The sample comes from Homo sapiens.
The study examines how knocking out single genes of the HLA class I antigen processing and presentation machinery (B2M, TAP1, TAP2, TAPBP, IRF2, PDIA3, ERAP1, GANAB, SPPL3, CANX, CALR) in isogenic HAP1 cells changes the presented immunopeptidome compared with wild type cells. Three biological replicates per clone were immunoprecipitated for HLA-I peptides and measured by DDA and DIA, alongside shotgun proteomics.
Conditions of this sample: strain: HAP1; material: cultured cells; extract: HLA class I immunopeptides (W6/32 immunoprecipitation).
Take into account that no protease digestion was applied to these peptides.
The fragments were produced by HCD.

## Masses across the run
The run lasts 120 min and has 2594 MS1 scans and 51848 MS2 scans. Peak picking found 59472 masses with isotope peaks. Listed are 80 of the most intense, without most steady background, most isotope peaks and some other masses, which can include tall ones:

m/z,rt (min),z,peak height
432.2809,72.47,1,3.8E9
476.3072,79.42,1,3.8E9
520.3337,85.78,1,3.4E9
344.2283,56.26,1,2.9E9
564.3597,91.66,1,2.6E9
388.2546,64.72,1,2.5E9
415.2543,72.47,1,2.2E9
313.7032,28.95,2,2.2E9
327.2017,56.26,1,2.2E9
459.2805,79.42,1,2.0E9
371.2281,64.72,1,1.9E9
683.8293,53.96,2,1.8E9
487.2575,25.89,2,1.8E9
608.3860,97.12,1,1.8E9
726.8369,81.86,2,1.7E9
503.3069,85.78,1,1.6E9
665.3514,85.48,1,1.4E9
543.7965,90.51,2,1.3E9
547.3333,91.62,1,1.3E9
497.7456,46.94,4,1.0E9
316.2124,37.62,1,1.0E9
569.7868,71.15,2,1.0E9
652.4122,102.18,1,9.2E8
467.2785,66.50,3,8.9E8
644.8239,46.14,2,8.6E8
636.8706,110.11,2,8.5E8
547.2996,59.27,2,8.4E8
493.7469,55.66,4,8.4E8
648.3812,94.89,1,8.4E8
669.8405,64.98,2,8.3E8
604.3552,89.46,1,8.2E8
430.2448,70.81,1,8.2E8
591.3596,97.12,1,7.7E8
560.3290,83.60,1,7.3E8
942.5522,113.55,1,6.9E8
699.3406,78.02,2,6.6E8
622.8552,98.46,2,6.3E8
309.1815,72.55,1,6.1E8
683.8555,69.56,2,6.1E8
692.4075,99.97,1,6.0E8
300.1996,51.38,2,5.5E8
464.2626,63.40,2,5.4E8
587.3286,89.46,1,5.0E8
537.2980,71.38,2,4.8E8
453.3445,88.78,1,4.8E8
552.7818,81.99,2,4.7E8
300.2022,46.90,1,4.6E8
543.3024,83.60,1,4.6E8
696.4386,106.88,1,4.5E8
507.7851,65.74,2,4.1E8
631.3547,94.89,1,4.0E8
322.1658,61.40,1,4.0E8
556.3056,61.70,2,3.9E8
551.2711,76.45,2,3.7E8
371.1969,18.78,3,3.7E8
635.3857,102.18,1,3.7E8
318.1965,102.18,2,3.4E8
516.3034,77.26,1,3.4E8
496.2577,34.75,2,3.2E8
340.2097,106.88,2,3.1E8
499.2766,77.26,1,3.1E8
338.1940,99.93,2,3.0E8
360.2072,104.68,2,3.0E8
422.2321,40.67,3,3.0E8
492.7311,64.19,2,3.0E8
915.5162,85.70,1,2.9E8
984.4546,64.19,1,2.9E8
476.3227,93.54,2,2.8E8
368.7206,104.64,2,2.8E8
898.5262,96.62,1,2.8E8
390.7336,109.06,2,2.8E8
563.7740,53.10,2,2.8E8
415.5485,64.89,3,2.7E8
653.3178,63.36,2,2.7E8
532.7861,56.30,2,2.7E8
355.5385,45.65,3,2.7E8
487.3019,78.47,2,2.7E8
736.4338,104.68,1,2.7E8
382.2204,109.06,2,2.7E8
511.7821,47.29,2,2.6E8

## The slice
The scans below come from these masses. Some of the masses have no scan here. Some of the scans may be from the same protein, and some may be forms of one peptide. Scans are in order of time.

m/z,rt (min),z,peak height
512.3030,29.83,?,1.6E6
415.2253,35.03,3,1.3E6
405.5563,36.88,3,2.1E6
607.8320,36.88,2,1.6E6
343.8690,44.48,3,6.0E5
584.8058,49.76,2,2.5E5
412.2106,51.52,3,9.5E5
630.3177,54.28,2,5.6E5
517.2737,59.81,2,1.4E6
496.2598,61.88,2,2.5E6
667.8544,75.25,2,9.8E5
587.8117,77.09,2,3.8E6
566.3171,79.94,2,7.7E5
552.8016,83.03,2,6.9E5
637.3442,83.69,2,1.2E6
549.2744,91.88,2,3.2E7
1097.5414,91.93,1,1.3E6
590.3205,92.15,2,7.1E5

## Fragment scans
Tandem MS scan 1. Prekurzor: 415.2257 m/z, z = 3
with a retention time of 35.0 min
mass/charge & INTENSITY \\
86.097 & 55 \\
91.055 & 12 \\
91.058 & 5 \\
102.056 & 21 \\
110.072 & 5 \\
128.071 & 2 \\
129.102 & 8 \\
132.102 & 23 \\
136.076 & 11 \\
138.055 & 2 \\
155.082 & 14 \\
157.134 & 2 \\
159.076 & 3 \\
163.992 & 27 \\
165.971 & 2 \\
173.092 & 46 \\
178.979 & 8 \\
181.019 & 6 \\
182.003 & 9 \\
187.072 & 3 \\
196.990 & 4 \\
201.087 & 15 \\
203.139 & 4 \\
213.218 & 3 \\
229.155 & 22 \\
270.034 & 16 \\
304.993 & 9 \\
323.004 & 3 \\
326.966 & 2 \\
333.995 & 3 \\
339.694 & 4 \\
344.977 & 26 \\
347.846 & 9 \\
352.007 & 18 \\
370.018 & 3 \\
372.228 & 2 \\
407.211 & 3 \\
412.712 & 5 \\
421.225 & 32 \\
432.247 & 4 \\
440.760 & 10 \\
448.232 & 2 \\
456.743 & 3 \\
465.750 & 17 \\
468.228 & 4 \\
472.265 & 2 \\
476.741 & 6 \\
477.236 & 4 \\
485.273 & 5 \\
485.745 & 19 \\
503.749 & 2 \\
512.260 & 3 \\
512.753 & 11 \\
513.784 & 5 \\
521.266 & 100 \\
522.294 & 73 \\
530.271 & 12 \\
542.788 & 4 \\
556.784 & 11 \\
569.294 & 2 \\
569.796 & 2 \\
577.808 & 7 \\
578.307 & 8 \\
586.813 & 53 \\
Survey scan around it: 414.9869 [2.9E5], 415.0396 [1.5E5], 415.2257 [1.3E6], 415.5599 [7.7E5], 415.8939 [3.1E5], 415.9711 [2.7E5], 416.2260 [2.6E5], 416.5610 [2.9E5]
Putative peptide: AEYHRRIDAL, 99%
Protein: Oxidation resistance protein 1 (OXR1, Q8N573)
Assignments: 521.266 [b8(2+)]; 522.294 [y8(2+)]; 86.097 [immonium L/I]; 586.813 [y9(2+)]; 173.092 [a2]; 132.102 [y1]; 102.056 [immonium E]; 201.087 [b2]; 512.753 [b8-NH3(2+)]; 136.076 [immonium Y]; 556.784 [b9(2+)]; 440.760 [y7(2+)]; 578.307 [y9-H2O(2+) 13C]; 577.808 [y9-H2O(2+)]; 110.072 [immonium H]; 432.247 [y7-NH3(2+)]; 203.139 [y2]; 187.072 [int(DA)]; 159.076 [int(DA-CO)]; 407.211 [b6(2+)]; 512.260 [b8-H2O(2+)]; 372.228 [y6(2+)]

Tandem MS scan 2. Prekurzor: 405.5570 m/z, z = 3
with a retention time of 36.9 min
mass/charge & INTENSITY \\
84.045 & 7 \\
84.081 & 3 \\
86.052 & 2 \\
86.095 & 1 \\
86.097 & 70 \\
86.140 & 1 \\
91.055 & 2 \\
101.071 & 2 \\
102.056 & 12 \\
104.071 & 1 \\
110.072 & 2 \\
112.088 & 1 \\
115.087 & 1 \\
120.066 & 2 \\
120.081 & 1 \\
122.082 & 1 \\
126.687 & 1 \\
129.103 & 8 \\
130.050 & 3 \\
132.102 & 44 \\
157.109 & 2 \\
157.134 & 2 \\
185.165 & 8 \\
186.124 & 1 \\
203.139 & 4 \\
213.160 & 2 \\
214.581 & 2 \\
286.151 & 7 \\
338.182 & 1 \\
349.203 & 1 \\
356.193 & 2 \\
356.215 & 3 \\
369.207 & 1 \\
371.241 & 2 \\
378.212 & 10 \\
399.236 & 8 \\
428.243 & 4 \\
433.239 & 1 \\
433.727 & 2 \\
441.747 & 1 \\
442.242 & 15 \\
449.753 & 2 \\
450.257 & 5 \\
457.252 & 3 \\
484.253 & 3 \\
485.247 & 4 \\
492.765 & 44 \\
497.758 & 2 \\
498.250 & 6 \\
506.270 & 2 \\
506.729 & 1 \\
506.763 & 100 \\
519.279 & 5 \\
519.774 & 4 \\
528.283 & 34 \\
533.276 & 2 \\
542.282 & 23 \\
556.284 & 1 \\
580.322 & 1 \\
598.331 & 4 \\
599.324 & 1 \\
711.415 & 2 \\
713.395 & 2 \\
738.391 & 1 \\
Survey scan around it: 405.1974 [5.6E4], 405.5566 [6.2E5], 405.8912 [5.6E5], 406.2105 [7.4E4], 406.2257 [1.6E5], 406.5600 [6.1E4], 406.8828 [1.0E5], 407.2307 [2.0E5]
Putative peptide: RELEARQEAL, 99%
Protein: Coiled-coil domain-containing protein 85C (CCDC85C, A6NKD9)
Assignments: 506.763 [b8(2+)]; 86.097 [immonium L/I]; 132.102 [y1]; 528.283 [b4]; 542.282 [b9(2+)]; 442.242 [b7(2+)]; 102.056 [immonium E]; 378.212 [b6(2+)]; 399.236 [b3]; 84.045 [immonium E-H2O]; 286.151 [b2]; 498.250 [b8-NH3(2+)]; 203.139 [y2]; 598.331 [y5-H2O]; 485.247 [int(EARQ)]; 533.276 [b9-H2O(2+)]; 433.727 [b7-NH3(2+)]; 497.758 [b8-H2O(2+)]; 101.071 [immonium Q]; 371.241 [a3]; 433.239 [b7-H2O(2+)]; 738.391 [b6-NH3]; 369.207 [b6-H2O(2+)]; 112.088 [immonium R-NH3]

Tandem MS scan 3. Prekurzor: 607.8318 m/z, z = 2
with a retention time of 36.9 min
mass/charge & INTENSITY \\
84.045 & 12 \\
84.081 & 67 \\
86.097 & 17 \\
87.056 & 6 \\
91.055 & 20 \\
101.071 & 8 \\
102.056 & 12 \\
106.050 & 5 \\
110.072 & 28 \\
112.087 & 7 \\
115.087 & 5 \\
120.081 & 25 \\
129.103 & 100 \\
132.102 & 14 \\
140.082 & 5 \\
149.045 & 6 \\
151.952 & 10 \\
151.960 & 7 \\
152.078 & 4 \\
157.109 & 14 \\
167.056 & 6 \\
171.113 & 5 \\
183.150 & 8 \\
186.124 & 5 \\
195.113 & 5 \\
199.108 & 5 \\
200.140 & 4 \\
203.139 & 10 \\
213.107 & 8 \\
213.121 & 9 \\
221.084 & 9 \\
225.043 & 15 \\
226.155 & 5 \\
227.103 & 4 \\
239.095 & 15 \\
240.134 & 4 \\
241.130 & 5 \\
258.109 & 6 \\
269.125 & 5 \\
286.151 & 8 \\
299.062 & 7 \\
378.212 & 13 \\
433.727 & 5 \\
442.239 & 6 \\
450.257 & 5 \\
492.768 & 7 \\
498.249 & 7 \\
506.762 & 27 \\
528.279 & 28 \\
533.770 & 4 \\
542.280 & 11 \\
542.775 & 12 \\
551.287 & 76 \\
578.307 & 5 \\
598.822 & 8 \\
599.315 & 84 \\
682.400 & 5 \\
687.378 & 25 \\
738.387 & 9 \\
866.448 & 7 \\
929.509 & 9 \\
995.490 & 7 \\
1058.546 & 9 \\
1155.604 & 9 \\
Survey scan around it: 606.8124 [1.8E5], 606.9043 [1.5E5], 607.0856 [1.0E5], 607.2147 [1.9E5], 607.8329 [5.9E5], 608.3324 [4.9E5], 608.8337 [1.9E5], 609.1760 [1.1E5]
The same neutral mass as scan 2, in a different charge state and at about the same time. The peaks in common include that scan's b2, b4, b6(2+), b7(2+), b8(2+), b9(2+), y1 and y2.
Putative peptide: RELEARQEAL, 99%
Protein: Coiled-coil domain-containing protein 85C (CCDC85C, A6NKD9)
Assignments: 599.315 [b5]; 528.279 [b4]; 506.762 [b8(2+)]; 687.378 [y6]; 86.097 [immonium L/I]; 132.102 [y1]; 378.212 [b6(2+)]; 102.056 [immonium E]; 84.045 [immonium E-H2O]; 542.280 [b9(2+)]; 203.139 [y2]; 738.387 [b6-NH3]; 929.509 [y8]; 1058.546 [y9]; 598.822 [parent-H2O(2+)]; 101.071 [immonium Q]; 286.151 [b2]; 112.087 [immonium R-NH3]; 866.448 [b7-NH3]; 995.490 [b8-NH3]; 498.249 [b8-NH3(2+)]; 442.239 [b7(2+)]; 433.727 [b7-NH3(2+)]; 269.125 [b2-NH3]; 533.770 [b9-NH3(2+)]

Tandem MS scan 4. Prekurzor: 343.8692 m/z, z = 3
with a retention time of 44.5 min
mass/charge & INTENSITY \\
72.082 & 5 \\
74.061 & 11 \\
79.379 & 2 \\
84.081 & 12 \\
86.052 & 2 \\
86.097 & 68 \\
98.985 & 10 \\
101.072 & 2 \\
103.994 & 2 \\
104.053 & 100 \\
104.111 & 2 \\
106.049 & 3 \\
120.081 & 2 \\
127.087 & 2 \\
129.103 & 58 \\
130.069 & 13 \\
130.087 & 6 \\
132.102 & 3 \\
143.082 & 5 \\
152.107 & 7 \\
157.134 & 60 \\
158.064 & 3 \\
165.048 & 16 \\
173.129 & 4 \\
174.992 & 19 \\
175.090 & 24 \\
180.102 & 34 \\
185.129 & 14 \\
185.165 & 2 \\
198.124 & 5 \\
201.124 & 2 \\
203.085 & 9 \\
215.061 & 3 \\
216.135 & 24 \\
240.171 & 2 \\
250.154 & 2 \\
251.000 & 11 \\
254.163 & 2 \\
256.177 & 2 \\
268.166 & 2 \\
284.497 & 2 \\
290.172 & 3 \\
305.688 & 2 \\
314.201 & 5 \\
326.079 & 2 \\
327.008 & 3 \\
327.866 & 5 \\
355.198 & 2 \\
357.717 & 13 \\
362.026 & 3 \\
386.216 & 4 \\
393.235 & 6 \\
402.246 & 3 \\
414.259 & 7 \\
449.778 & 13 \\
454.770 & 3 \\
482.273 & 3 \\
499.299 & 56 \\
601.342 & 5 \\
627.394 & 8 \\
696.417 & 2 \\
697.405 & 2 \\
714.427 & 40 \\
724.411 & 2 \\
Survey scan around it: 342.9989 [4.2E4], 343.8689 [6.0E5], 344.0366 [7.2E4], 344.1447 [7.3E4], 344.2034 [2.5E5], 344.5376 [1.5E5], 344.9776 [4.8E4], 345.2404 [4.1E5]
Putative peptide: MAISKPRNL, 99%
Protein: Zinc finger protein 215 (ZNF215, Q9UL58)
Assignments: 104.053 [immonium M]; 86.097 [immonium L/I]; 157.134 [int(AI-CO)]; 499.299 [y4]; 714.427 [y6]; 216.135 [int(SK)]; 175.090 [a2]; 185.129 [int(AI)]; 357.717 [y6(2+)]; 449.778 [y8(2+)]; 84.081 [immonium K-NH3]; 203.085 [b2]; 627.394 [y5]; 414.259 [y7(2+)]; 198.124 [int(SK-H2O)]; 314.201 [y5(2+)]; 173.129 [int(IS-CO)]; 132.102 [y1]; 482.273 [y4-NH3]; 402.246 [y3]; 254.163 [int(PR)]; 201.124 [int(IS)]; 250.154 [y4(2+)]; 696.417 [y6-H2O]; 305.688 [y5-NH3(2+)]; 697.405 [y6-NH3]

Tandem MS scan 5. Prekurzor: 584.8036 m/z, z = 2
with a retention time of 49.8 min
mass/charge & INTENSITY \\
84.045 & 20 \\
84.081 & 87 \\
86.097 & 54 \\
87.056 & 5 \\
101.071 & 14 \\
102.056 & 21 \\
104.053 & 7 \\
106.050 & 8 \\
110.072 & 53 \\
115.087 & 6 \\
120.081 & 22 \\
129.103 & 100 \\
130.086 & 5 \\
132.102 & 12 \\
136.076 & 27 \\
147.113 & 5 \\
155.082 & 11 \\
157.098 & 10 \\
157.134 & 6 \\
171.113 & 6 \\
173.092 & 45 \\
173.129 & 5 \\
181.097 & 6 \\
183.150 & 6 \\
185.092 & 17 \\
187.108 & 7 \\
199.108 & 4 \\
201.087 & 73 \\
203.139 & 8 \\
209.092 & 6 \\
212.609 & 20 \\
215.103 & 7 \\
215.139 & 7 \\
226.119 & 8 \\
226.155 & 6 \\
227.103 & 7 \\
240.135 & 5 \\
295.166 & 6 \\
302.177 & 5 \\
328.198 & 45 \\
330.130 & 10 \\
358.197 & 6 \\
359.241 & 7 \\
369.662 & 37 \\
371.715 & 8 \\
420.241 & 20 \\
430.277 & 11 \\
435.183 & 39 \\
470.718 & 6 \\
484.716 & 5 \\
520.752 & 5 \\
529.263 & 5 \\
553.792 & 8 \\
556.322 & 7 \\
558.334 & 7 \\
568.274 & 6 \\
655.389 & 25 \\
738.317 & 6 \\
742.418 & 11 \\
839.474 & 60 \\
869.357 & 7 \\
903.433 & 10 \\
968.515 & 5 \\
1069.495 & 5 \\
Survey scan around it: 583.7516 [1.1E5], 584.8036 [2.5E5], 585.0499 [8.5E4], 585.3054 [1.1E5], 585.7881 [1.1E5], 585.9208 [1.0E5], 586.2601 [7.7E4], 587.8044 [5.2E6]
Putative peptide: AEEPSPQAARL, 99%
Protein: Suppressor of cytokine signaling 2 (SOCS2, O14508)
Assignments: 201.087 [b2]; 839.474 [y8]; 86.097 [immonium L/I]; 173.092 [a2]; 328.198 [y6(2+)]; 655.389 [y6]; 102.056 [immonium E]; 84.045 [immonium E-H2O]; 420.241 [y8(2+)]; 101.071 [immonium Q]; 132.102 [y1]; 430.277 [y4]; 742.418 [y7]; 330.130 [b3]; 371.715 [y7(2+)]; 558.334 [y5]; 359.241 [y3]; 968.515 [y9]

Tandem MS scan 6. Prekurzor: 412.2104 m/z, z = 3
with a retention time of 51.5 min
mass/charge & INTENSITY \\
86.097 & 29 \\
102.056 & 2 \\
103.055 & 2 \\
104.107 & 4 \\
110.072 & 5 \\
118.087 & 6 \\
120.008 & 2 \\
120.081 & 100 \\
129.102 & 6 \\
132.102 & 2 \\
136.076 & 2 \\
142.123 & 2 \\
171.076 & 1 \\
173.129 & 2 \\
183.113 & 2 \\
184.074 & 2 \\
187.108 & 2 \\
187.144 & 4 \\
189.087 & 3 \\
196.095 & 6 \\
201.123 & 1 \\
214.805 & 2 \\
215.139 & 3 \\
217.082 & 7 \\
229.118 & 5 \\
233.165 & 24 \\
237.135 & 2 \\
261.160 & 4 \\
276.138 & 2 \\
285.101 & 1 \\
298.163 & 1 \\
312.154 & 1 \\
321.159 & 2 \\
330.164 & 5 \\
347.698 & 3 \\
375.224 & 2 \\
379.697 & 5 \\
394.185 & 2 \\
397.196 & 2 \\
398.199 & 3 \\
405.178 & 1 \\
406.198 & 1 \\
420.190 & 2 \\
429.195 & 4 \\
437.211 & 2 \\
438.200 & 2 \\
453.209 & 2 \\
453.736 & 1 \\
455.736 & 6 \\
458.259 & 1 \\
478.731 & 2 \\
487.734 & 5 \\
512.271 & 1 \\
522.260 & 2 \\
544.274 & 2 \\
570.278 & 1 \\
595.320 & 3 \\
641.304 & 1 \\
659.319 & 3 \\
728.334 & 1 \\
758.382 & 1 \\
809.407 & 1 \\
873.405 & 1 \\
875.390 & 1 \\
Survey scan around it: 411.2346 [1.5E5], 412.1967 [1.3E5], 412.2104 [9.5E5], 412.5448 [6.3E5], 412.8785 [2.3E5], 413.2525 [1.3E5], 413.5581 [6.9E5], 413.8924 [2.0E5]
Putative peptide: FLTDVHM(+15.99)KEV, 99%
Protein: Asparagine synthetase domain-containing protein 1 (ASNSD1, Q9NWL6)
Assignments: 120.081 [immonium F]; 86.097 [immonium L/I]; 233.165 [a2]; 217.082 [int(TD)]; 118.087 [y1]; 455.736 [y8-CH4SO(2+)]; 487.734 [y8(2+)]; 110.072 [immonium H]; 229.118 [y2-H2O]; 330.164 [y5(2+)]; 379.697 [y6(2+)]; 261.160 [b2]; 187.144 [int(LT-CO)]; 659.319 [y5]; 347.698 [y6-CH4SO(2+)]; 215.139 [int(LT)]; 189.087 [int(TD-CO)]; 595.320 [y5-CH4SO]; 102.056 [immonium E]; 437.211 [y7(2+)]; 522.260 [y4]; 453.209 [int(TDVH)]; 321.159 [y5-H2O(2+)]; 478.731 [y8-H2O(2+)]; 237.135 [int(VH)]; 375.224 [y3]; 276.138 [int(M(+15.99)K)]; 544.274 [y9(2+)]; 458.259 [y4-CH4SO]; 298.163 [y5-CH4SO(2+)]; 758.382 [y6]; 285.101 [int(HM(+15.99))]; 405.178 [int(M(+15.99)KE)]; 641.304 [y5-H2O]

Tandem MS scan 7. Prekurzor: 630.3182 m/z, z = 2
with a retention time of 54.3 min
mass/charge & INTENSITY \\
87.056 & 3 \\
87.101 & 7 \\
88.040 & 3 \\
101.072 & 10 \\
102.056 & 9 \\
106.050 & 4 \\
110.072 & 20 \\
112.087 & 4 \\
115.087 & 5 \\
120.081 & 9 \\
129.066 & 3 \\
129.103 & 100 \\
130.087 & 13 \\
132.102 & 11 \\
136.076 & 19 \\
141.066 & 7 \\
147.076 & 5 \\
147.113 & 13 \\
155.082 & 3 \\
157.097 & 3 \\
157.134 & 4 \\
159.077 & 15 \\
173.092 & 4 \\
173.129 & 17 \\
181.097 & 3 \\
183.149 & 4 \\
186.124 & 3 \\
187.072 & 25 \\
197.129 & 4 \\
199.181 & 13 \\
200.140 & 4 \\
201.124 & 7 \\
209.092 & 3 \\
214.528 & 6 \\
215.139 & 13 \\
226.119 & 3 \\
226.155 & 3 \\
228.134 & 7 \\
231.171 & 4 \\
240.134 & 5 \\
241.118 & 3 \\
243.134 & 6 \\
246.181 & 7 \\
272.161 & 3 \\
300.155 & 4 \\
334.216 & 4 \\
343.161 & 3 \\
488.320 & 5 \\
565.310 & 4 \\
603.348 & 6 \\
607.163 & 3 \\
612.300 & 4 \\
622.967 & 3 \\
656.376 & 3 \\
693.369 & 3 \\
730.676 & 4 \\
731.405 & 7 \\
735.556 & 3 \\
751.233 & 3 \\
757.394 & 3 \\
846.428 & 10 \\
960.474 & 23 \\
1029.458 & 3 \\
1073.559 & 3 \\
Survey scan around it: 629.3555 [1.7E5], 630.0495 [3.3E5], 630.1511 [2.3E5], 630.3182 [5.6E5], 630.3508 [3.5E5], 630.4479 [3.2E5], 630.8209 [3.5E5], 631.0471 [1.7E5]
Putative peptide: not identified

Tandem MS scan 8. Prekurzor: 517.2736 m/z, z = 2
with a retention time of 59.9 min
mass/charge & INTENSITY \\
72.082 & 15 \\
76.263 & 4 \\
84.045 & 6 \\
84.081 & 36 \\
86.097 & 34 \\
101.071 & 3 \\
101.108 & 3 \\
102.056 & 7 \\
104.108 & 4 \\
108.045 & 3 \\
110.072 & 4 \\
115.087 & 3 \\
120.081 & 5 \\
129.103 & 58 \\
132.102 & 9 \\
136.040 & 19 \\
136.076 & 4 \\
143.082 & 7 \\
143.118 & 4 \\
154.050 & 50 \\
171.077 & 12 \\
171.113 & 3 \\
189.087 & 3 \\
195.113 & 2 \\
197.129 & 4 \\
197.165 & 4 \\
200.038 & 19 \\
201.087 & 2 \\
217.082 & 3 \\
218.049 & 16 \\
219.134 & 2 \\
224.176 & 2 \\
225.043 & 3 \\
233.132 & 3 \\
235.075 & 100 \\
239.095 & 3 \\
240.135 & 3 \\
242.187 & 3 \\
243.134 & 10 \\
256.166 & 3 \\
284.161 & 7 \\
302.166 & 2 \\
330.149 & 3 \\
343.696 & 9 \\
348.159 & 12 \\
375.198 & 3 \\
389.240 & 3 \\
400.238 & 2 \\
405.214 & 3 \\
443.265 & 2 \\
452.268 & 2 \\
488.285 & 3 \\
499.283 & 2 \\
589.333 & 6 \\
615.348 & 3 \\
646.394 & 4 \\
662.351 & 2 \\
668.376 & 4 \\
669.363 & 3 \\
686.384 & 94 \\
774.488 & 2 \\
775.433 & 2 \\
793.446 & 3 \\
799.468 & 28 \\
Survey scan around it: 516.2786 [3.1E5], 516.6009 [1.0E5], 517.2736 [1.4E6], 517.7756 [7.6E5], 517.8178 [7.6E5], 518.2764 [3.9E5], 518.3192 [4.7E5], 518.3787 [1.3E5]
Putative peptide: SM(+15.99)LPTLREA, 99%
Protein: Peroxisomal biogenesis factor 3 (PEX3, P56589)
Assignments: 235.075 [b2]; 686.384 [y6]; 86.097 [immonium L/I]; 799.468 [y7]; 348.159 [b3]; 171.077 [b2-CH4SO]; 343.696 [y6(2+)]; 284.161 [b3-CH4SO]; 102.056 [immonium E]; 84.045 [immonium E-H2O]; 589.333 [y5]; 668.376 [y6-H2O]; 330.149 [b3-H2O]; 375.198 [y3]; 488.285 [y4]; 669.363 [y6-NH3]; 400.238 [y7(2+)]; 201.087 [y2-H2O]

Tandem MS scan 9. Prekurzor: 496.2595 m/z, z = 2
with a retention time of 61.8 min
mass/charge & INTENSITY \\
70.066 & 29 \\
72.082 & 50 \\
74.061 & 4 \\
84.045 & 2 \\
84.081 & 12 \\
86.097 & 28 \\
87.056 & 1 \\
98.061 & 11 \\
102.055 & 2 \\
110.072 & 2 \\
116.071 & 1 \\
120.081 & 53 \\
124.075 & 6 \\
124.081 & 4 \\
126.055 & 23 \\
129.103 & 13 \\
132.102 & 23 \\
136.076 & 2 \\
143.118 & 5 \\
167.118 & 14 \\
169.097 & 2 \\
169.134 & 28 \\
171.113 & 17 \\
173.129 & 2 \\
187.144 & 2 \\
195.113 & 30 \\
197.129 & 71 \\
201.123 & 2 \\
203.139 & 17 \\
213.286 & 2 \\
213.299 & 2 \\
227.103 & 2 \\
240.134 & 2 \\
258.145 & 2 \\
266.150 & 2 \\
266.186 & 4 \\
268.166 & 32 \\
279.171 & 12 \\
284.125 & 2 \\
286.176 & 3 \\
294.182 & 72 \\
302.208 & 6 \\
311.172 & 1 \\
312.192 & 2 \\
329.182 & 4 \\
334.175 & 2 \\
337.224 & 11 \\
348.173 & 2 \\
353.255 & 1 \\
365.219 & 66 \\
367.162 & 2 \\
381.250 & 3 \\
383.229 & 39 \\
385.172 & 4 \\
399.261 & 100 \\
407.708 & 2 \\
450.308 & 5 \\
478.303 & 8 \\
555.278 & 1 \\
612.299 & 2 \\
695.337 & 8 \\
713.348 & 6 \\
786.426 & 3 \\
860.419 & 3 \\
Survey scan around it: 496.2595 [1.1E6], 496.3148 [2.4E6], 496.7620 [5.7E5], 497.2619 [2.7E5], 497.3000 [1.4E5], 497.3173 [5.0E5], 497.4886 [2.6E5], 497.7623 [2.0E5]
Putative peptide: KEAPEGTFL, 99%
Protein: Suppressor of cytokine signaling 2 (SOCS2, O14508)
Assignments: 120.081 [immonium F]; 70.066 [immonium P]; 86.097 [immonium L/I]; 132.102 [y1]; 84.081 [immonium K-NH3]; 279.171 [y2]; 695.337 [b7-H2O]; 713.348 [b7]; 329.182 [b3]; 74.061 [immonium T]; 385.172 [int(PEGT)]; 860.419 [b8]; 284.125 [int(PEG)]; 612.299 [b6]; 348.173 [b7-H2O(2+)]; 84.045 [immonium E-H2O]; 240.134 [b2-H2O]; 258.145 [b2]; 102.055 [immonium E]; 555.278 [b5]; 311.172 [b3-H2O]

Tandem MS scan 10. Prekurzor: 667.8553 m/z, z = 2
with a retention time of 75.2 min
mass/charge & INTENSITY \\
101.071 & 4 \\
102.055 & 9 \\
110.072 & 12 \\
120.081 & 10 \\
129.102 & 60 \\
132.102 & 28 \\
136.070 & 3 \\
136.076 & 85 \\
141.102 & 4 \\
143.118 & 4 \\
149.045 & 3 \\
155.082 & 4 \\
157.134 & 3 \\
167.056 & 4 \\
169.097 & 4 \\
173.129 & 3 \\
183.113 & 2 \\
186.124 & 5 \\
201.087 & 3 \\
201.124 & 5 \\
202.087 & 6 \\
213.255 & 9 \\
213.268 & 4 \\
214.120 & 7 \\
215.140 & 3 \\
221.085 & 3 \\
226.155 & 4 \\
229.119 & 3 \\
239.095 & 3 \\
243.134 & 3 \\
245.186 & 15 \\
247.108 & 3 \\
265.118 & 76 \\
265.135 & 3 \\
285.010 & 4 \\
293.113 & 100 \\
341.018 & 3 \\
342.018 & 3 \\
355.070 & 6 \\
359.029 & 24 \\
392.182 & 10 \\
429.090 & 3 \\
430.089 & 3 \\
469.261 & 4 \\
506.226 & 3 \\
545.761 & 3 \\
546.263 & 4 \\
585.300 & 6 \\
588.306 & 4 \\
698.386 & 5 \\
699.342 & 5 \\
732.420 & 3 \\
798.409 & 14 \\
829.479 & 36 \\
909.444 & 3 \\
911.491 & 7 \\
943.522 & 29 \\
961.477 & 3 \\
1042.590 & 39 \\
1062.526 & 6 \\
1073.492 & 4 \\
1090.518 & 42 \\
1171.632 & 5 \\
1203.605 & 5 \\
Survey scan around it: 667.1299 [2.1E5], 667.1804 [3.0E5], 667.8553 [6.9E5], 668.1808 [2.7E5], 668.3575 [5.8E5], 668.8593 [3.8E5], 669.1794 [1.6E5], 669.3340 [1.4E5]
Putative peptide: YEVNPRTTEIL, 99%
Protein: HAUS augmin-like complex subunit 1 (HAUS1, Q96CS2)
Assignments: 293.113 [b2]; 136.076 [immonium Y]; 265.118 [a2]; 1090.518 [b9]; 1042.590 [y9]; 829.479 [y7]; 943.522 [y8]; 132.102 [y1]; 245.186 [y2]; 392.182 [b3]; 102.055 [immonium E]; 214.120 [int(VN)]; 1062.526 [a9]; 585.300 [int(PRTTE)]; 1203.605 [b10]; 1171.632 [y10]; 698.386 [int(PRTTEI)]; 201.124 [int(EV-CO)]; 186.124 [int(VN-CO)]; 546.263 [b9(2+) 13C]; 1073.492 [b9-NH3]; 243.134 [int(EI)]; 545.761 [b9(2+)]; 215.140 [int(EI-CO)]; 229.119 [int(EV)]; 732.420 [y6]; 506.226 [b4]; 961.477 [b8]

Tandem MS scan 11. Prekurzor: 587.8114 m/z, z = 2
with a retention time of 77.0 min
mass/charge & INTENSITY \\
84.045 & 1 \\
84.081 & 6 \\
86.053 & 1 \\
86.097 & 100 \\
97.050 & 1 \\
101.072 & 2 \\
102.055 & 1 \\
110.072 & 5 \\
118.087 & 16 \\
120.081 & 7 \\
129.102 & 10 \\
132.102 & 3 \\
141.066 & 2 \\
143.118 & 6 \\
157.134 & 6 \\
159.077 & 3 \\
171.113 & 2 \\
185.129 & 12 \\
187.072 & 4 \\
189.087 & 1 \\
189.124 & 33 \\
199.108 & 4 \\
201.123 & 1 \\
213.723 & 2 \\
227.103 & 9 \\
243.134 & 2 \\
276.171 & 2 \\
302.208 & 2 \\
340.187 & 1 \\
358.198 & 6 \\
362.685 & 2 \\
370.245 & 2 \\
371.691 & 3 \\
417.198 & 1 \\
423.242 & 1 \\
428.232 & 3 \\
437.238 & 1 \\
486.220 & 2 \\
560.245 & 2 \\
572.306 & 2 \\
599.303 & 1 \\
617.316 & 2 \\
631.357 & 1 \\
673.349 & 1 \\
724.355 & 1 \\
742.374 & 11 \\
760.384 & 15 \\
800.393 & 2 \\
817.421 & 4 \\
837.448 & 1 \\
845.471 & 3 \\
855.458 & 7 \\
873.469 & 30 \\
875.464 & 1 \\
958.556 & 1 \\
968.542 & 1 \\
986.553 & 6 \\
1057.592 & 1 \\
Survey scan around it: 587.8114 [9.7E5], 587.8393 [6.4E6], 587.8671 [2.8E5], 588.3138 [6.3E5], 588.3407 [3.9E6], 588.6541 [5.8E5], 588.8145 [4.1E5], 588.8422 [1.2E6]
Putative peptide: GEFKLNQPEL, 90%
Protein: GA-binding protein alpha chain (GABPA, Q06546)
Assignments: 86.097 [immonium L/I]; 120.081 [immonium F]; 358.198 [y3]; 84.081 [immonium K-NH3]; 817.421 [b7]; 187.072 [b2]; 159.077 [a2]; 132.102 [y1]; 243.134 [y2-H2O]; 101.072 [immonium Q]; 800.393 [b7-NH3]; 84.045 [immonium E-H2O]; 340.187 [y3-H2O]; 102.055 [immonium E]
Apparently also in the isolation window: KQLSDTSIIAV/2 at m/z 587.84, with 118.087 [y1]; 189.124 [y2]; 302.208 [y3]; 370.245 [b3]; 572.306 [b5]; 673.349 [b6]; 760.384 [b7]; 873.469 [b8]; 986.553 [b9]; 1057.592 [b10]

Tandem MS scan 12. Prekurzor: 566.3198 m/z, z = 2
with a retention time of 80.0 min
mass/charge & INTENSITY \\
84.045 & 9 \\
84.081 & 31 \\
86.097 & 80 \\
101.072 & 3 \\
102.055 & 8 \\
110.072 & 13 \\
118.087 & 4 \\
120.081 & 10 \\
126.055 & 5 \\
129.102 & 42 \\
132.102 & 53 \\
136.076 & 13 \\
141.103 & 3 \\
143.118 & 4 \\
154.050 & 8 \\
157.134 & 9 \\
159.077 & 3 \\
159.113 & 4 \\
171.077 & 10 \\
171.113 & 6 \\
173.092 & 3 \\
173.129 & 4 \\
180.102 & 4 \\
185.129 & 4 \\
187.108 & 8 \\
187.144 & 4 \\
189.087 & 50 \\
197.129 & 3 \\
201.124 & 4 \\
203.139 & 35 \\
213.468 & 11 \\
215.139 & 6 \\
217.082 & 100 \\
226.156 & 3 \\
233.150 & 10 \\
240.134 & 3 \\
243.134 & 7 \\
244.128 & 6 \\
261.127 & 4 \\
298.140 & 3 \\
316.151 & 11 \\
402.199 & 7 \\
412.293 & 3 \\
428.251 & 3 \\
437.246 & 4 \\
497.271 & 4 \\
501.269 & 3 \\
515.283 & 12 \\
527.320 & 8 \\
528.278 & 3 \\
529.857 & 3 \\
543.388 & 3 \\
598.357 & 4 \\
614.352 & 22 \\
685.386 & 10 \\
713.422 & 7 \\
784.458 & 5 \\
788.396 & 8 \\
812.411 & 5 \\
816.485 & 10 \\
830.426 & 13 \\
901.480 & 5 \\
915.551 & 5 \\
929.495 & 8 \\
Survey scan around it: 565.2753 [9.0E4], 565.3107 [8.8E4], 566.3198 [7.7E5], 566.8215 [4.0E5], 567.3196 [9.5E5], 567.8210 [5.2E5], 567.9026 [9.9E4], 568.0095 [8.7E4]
Putative peptide: SEVSADKLVAL, 99%
Protein: DNA (cytosine-5)-methyltransferase 3B (DNMT3B, Q9UBC3)
Assignments: 217.082 [b2]; 86.097 [immonium L/I]; 132.102 [y1]; 189.087 [a2]; 203.139 [y2]; 84.081 [immonium K-NH3]; 830.426 [b8]; 316.151 [b3]; 816.485 [y8]; 84.045 [immonium E-H2O]; 187.108 [int(VS)]; 102.055 [immonium E]; 929.495 [b9]; 402.199 [int(SADK)]; 244.128 [int(DK)]; 171.113 [int(VA)]; 812.411 [b8-H2O]; 915.551 [y9]; 159.113 [int(VS-CO)]; 143.118 [int(VA-CO)]; 185.129 [y2-H2O]; 412.293 [int(KLVA)]; 159.077 [int(SA)]; 543.388 [y5]; 298.140 [b3-H2O]; 428.251 [int(ADKL)]

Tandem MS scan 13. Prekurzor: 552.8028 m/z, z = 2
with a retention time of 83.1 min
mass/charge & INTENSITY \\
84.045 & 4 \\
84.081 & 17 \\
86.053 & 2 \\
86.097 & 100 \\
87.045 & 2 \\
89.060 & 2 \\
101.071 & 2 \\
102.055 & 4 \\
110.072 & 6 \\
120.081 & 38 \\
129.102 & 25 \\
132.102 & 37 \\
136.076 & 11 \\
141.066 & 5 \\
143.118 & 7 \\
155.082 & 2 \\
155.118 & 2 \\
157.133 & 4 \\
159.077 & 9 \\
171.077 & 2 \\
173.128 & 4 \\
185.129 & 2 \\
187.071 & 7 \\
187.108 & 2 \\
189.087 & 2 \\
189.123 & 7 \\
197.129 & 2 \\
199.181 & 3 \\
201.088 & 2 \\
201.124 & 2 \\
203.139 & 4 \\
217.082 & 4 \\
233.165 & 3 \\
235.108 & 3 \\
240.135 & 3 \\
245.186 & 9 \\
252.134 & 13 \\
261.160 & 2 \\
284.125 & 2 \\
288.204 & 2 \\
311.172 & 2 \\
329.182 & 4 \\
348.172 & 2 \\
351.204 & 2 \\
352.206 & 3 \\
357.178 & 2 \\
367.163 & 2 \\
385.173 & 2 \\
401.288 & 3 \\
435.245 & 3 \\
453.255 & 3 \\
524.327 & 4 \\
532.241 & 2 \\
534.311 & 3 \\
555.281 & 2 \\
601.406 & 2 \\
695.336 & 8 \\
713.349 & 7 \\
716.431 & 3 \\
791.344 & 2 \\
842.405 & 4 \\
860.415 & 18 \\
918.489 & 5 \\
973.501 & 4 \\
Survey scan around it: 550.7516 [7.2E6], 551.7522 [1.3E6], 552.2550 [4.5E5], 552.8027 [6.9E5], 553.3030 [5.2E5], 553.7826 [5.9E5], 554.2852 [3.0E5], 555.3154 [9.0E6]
Compared with scan 9, this peptide measures about 113.09 Da heavier. Recurring here: that scan's b3, b5, b7, b8 and y1.
Putative peptide: KEAPEGTFLI, 99%
Protein: Suppressor of cytokine signaling 2 (SOCS2, O14508)
Assignments: 86.097 [immonium L/I]; 120.081 [immonium F]; 132.102 [y1]; 860.415 [b8]; 84.081 [immonium K-NH3]; 245.186 [y2]; 159.077 [int(GT)]; 695.336 [b7-H2O]; 713.349 [b7]; 187.071 [int(EG)]; 141.066 [int(GT-H2O)]; 842.405 [b8-H2O]; 102.055 [immonium E]; 973.501 [b9]; 329.182 [b3]; 84.045 [immonium E-H2O]; 233.165 [int(FL-CO)]; 240.135 [b2-H2O]; 348.172 [b7-H2O(2+)]; 532.241 [int(PEGTF)]; 261.160 [int(FL)]; 555.281 [b5]; 284.125 [int(PEG)]; 311.172 [b3-H2O]; 385.173 [int(PEGT)]; 201.088 [int(EA)]; 357.178 [b7(2+)]

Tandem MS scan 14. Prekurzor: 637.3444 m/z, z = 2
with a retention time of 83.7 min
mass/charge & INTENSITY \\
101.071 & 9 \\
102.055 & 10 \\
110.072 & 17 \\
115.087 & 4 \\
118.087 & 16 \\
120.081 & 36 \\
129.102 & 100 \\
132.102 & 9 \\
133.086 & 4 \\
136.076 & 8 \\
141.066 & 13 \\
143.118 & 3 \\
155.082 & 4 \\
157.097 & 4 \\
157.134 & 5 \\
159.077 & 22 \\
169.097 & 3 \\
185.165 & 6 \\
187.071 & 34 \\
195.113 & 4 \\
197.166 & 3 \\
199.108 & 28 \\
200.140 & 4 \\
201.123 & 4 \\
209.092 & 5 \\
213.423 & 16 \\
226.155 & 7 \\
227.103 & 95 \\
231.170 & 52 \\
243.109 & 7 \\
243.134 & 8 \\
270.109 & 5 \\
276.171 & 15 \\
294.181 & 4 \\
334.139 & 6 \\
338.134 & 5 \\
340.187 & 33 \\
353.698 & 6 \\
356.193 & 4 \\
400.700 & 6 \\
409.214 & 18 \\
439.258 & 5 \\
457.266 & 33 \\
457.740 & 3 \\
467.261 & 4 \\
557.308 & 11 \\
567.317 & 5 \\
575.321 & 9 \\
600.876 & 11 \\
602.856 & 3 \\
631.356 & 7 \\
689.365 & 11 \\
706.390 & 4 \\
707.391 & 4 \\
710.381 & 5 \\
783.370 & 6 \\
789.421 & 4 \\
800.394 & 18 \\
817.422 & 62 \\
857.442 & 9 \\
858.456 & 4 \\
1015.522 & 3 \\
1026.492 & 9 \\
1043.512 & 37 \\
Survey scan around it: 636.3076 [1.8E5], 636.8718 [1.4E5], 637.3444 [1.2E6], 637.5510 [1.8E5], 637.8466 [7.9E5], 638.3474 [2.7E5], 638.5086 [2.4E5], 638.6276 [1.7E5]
Relative to scan 11, this peptide measures about 99.07 Da heavier. The peaks in common include scan 11's b2 and b7. Moved by the same mass: that scan's y1 to 231.170 (y2 here), y3 to 457.266 (y4 here).
Putative peptide: GEFKLNQPELV, 99%
Protein: GA-binding protein alpha chain (GABPA, Q06546)
Assignments: 227.103 [int(PE)]; 817.422 [b7]; 231.170 [y2]; 1043.512 [b9]; 120.081 [immonium F]; 187.071 [b2]; 457.266 [y4]; 340.187 [int(PEL)]; 199.108 [int(PE-CO)]; 159.077 [a2]; 800.394 [b7-NH3]; 409.214 [b7(2+)]; 118.087 [y1]; 276.171 [int(FK)]; 689.365 [b6]; 557.308 [b5-H2O]; 102.055 [immonium E]; 101.071 [immonium Q]; 575.321 [b5]; 1026.492 [b9-NH3]; 243.134 [int(EL)]; 243.109 [int(NQ)]; 400.700 [b7-NH3(2+)]; 334.139 [b3]; 567.317 [y5-H2O]; 439.258 [y4-H2O]; 209.092 [int(PE-H2O)]; 789.421 [a7]; 356.193 [int(LNQ)]; 457.740 [b8(2+)]; 1015.522 [a9]

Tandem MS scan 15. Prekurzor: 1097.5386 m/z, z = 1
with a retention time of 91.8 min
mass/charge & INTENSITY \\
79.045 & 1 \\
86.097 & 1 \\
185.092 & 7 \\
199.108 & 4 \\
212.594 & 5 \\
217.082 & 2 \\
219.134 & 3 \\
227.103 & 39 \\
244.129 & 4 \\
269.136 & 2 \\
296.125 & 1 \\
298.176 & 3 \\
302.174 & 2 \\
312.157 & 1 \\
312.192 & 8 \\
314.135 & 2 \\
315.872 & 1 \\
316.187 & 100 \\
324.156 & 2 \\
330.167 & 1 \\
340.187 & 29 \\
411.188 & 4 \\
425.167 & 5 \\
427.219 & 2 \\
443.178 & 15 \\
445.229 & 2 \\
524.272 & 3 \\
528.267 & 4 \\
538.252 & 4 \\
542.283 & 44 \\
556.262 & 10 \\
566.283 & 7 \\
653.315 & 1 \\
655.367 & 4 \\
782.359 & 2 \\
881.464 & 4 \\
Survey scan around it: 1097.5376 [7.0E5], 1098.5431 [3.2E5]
Putative peptide: SEPEIPEPSL, 99%
Protein: Tastin (TROAP, Q12815)
Assignments: 316.187 [y3]; 542.283 [y5]; 227.103 [int(EP)]; 340.187 [int(PEI)]; 443.178 [b4]; 556.262 [b5]; 566.283 [int(PEIPE)]; 185.092 [int(PS)]; 881.464 [y8]; 199.108 [int(EP-CO)]; 538.252 [b5-H2O]; 528.267 [a5]; 655.367 [y6]; 411.188 [int(PEPS)]; 524.272 [y5-H2O]; 219.134 [y2]; 298.176 [y3-H2O]; 324.156 [int(PEP)]; 782.359 [b7]; 427.219 [y4-H2O]; 314.135 [b3]; 217.082 [b2]; 445.229 [y4]; 86.097 [immonium L/I]; 653.315 [b6]

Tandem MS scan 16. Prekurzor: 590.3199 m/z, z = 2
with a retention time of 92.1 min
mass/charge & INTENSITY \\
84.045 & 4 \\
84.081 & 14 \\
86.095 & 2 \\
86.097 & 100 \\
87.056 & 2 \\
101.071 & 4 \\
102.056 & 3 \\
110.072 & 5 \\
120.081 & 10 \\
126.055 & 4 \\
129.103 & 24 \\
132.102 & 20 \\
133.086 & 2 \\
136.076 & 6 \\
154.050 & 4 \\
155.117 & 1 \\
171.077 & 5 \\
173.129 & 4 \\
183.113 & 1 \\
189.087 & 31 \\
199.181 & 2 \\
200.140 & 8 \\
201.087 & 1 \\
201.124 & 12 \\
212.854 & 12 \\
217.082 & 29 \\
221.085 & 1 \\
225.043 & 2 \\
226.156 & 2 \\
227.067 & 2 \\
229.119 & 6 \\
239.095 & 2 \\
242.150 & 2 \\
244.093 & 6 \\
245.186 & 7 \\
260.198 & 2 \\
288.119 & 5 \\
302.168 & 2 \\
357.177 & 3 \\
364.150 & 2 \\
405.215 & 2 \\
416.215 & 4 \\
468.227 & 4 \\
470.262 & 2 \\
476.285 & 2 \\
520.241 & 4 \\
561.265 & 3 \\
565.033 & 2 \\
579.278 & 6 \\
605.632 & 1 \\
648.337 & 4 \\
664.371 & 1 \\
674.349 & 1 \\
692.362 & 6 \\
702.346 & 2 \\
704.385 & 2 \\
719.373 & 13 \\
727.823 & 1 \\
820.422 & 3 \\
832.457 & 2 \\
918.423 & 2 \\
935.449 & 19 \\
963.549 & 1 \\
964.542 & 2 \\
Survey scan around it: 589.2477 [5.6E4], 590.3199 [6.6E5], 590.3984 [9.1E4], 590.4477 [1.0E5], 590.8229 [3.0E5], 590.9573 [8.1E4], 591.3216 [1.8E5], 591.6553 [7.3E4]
Putative peptide: SEAKYLQDLL, 99%
Protein: HAUS augmin-like complex subunit 1 (HAUS1, Q96CS2)
Assignments: 86.097 [immonium L/I]; 189.087 [a2]; 217.082 [b2]; 132.102 [y1]; 935.449 [b8]; 84.081 [immonium K-NH3]; 201.124 [int(DL-CO)]; 200.140 [int(AK)]; 245.186 [y2]; 692.362 [b6]; 579.278 [b5]; 229.119 [int(DL)]; 244.093 [int(QD)]; 136.076 [immonium Y]; 288.119 [b3]; 84.045 [immonium E-H2O]; 101.071 [immonium Q]; 416.215 [b4]; 520.241 [int(YLQD)]; 468.227 [b8(2+)]; 102.056 [immonium E]; 820.422 [b7]; 561.265 [b5-H2O]; 357.177 [int(LQD)]; 918.423 [b8-NH3]; 470.262 [y4-H2O]; 405.215 [int(YLQ)]; 242.150 [int(LQ)]; 476.285 [int(AKYL)]; 201.087 [int(EA)]; 664.371 [a6]; 674.349 [b6-H2O]; 963.549 [y8]

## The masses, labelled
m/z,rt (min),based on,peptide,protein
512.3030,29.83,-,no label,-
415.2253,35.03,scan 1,AEYHRRIDAL,OXR1
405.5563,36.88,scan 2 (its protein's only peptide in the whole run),RELEARQEAL,CCDC85C (rests on one peptide)
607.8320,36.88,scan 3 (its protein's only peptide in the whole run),RELEARQEAL,CCDC85C (rests on one peptide)
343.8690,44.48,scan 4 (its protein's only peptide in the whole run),MAISKPRNL,ZNF215 (rests on one peptide)
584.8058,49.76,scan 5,AEEPSPQAARL,SOCS2
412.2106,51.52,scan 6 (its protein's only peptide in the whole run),FLTDVHM(+15.99)KEV,ASNSD1 (rests on one peptide)
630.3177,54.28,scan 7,no label,-
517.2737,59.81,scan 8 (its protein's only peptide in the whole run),SM(+15.99)LPTLREA,PEX3 (rests on one peptide)
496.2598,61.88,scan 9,KEAPEGTFL,SOCS2
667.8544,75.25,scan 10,YEVNPRTTEIL,HAUS1
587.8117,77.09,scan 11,GEFKLNQPEL,GABPA
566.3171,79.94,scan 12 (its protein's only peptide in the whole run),SEVSADKLVAL,DNMT3B (rests on one peptide)
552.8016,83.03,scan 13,KEAPEGTFLI,SOCS2
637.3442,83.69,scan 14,GEFKLNQPELV,GABPA
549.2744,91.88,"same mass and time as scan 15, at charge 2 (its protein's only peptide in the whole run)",SEPEIPEPSL,TROAP (rests on one peptide)
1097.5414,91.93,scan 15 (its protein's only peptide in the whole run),SEPEIPEPSL,TROAP (rests on one peptide)
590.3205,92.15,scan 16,SEAKYLQDLL,HAUS1

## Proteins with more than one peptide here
- Scans 5, 9 and 13: 3 peptides of Suppressor of cytokine signaling 2 (SOCS2, O14508). These scans cover residues 26-36 and 63-72 of its 198 residues.
- Scans 10 and 16: 2 peptides of HAUS augmin-like complex subunit 1 (HAUS1, Q96CS2). These scans cover residues 27-37 and 67-76 of its 278 residues.
- Scans 11 and 14: 2 peptides of GA-binding protein alpha chain (GABPA, Q06546). These scans cover residues 346-356 of its 454 residues.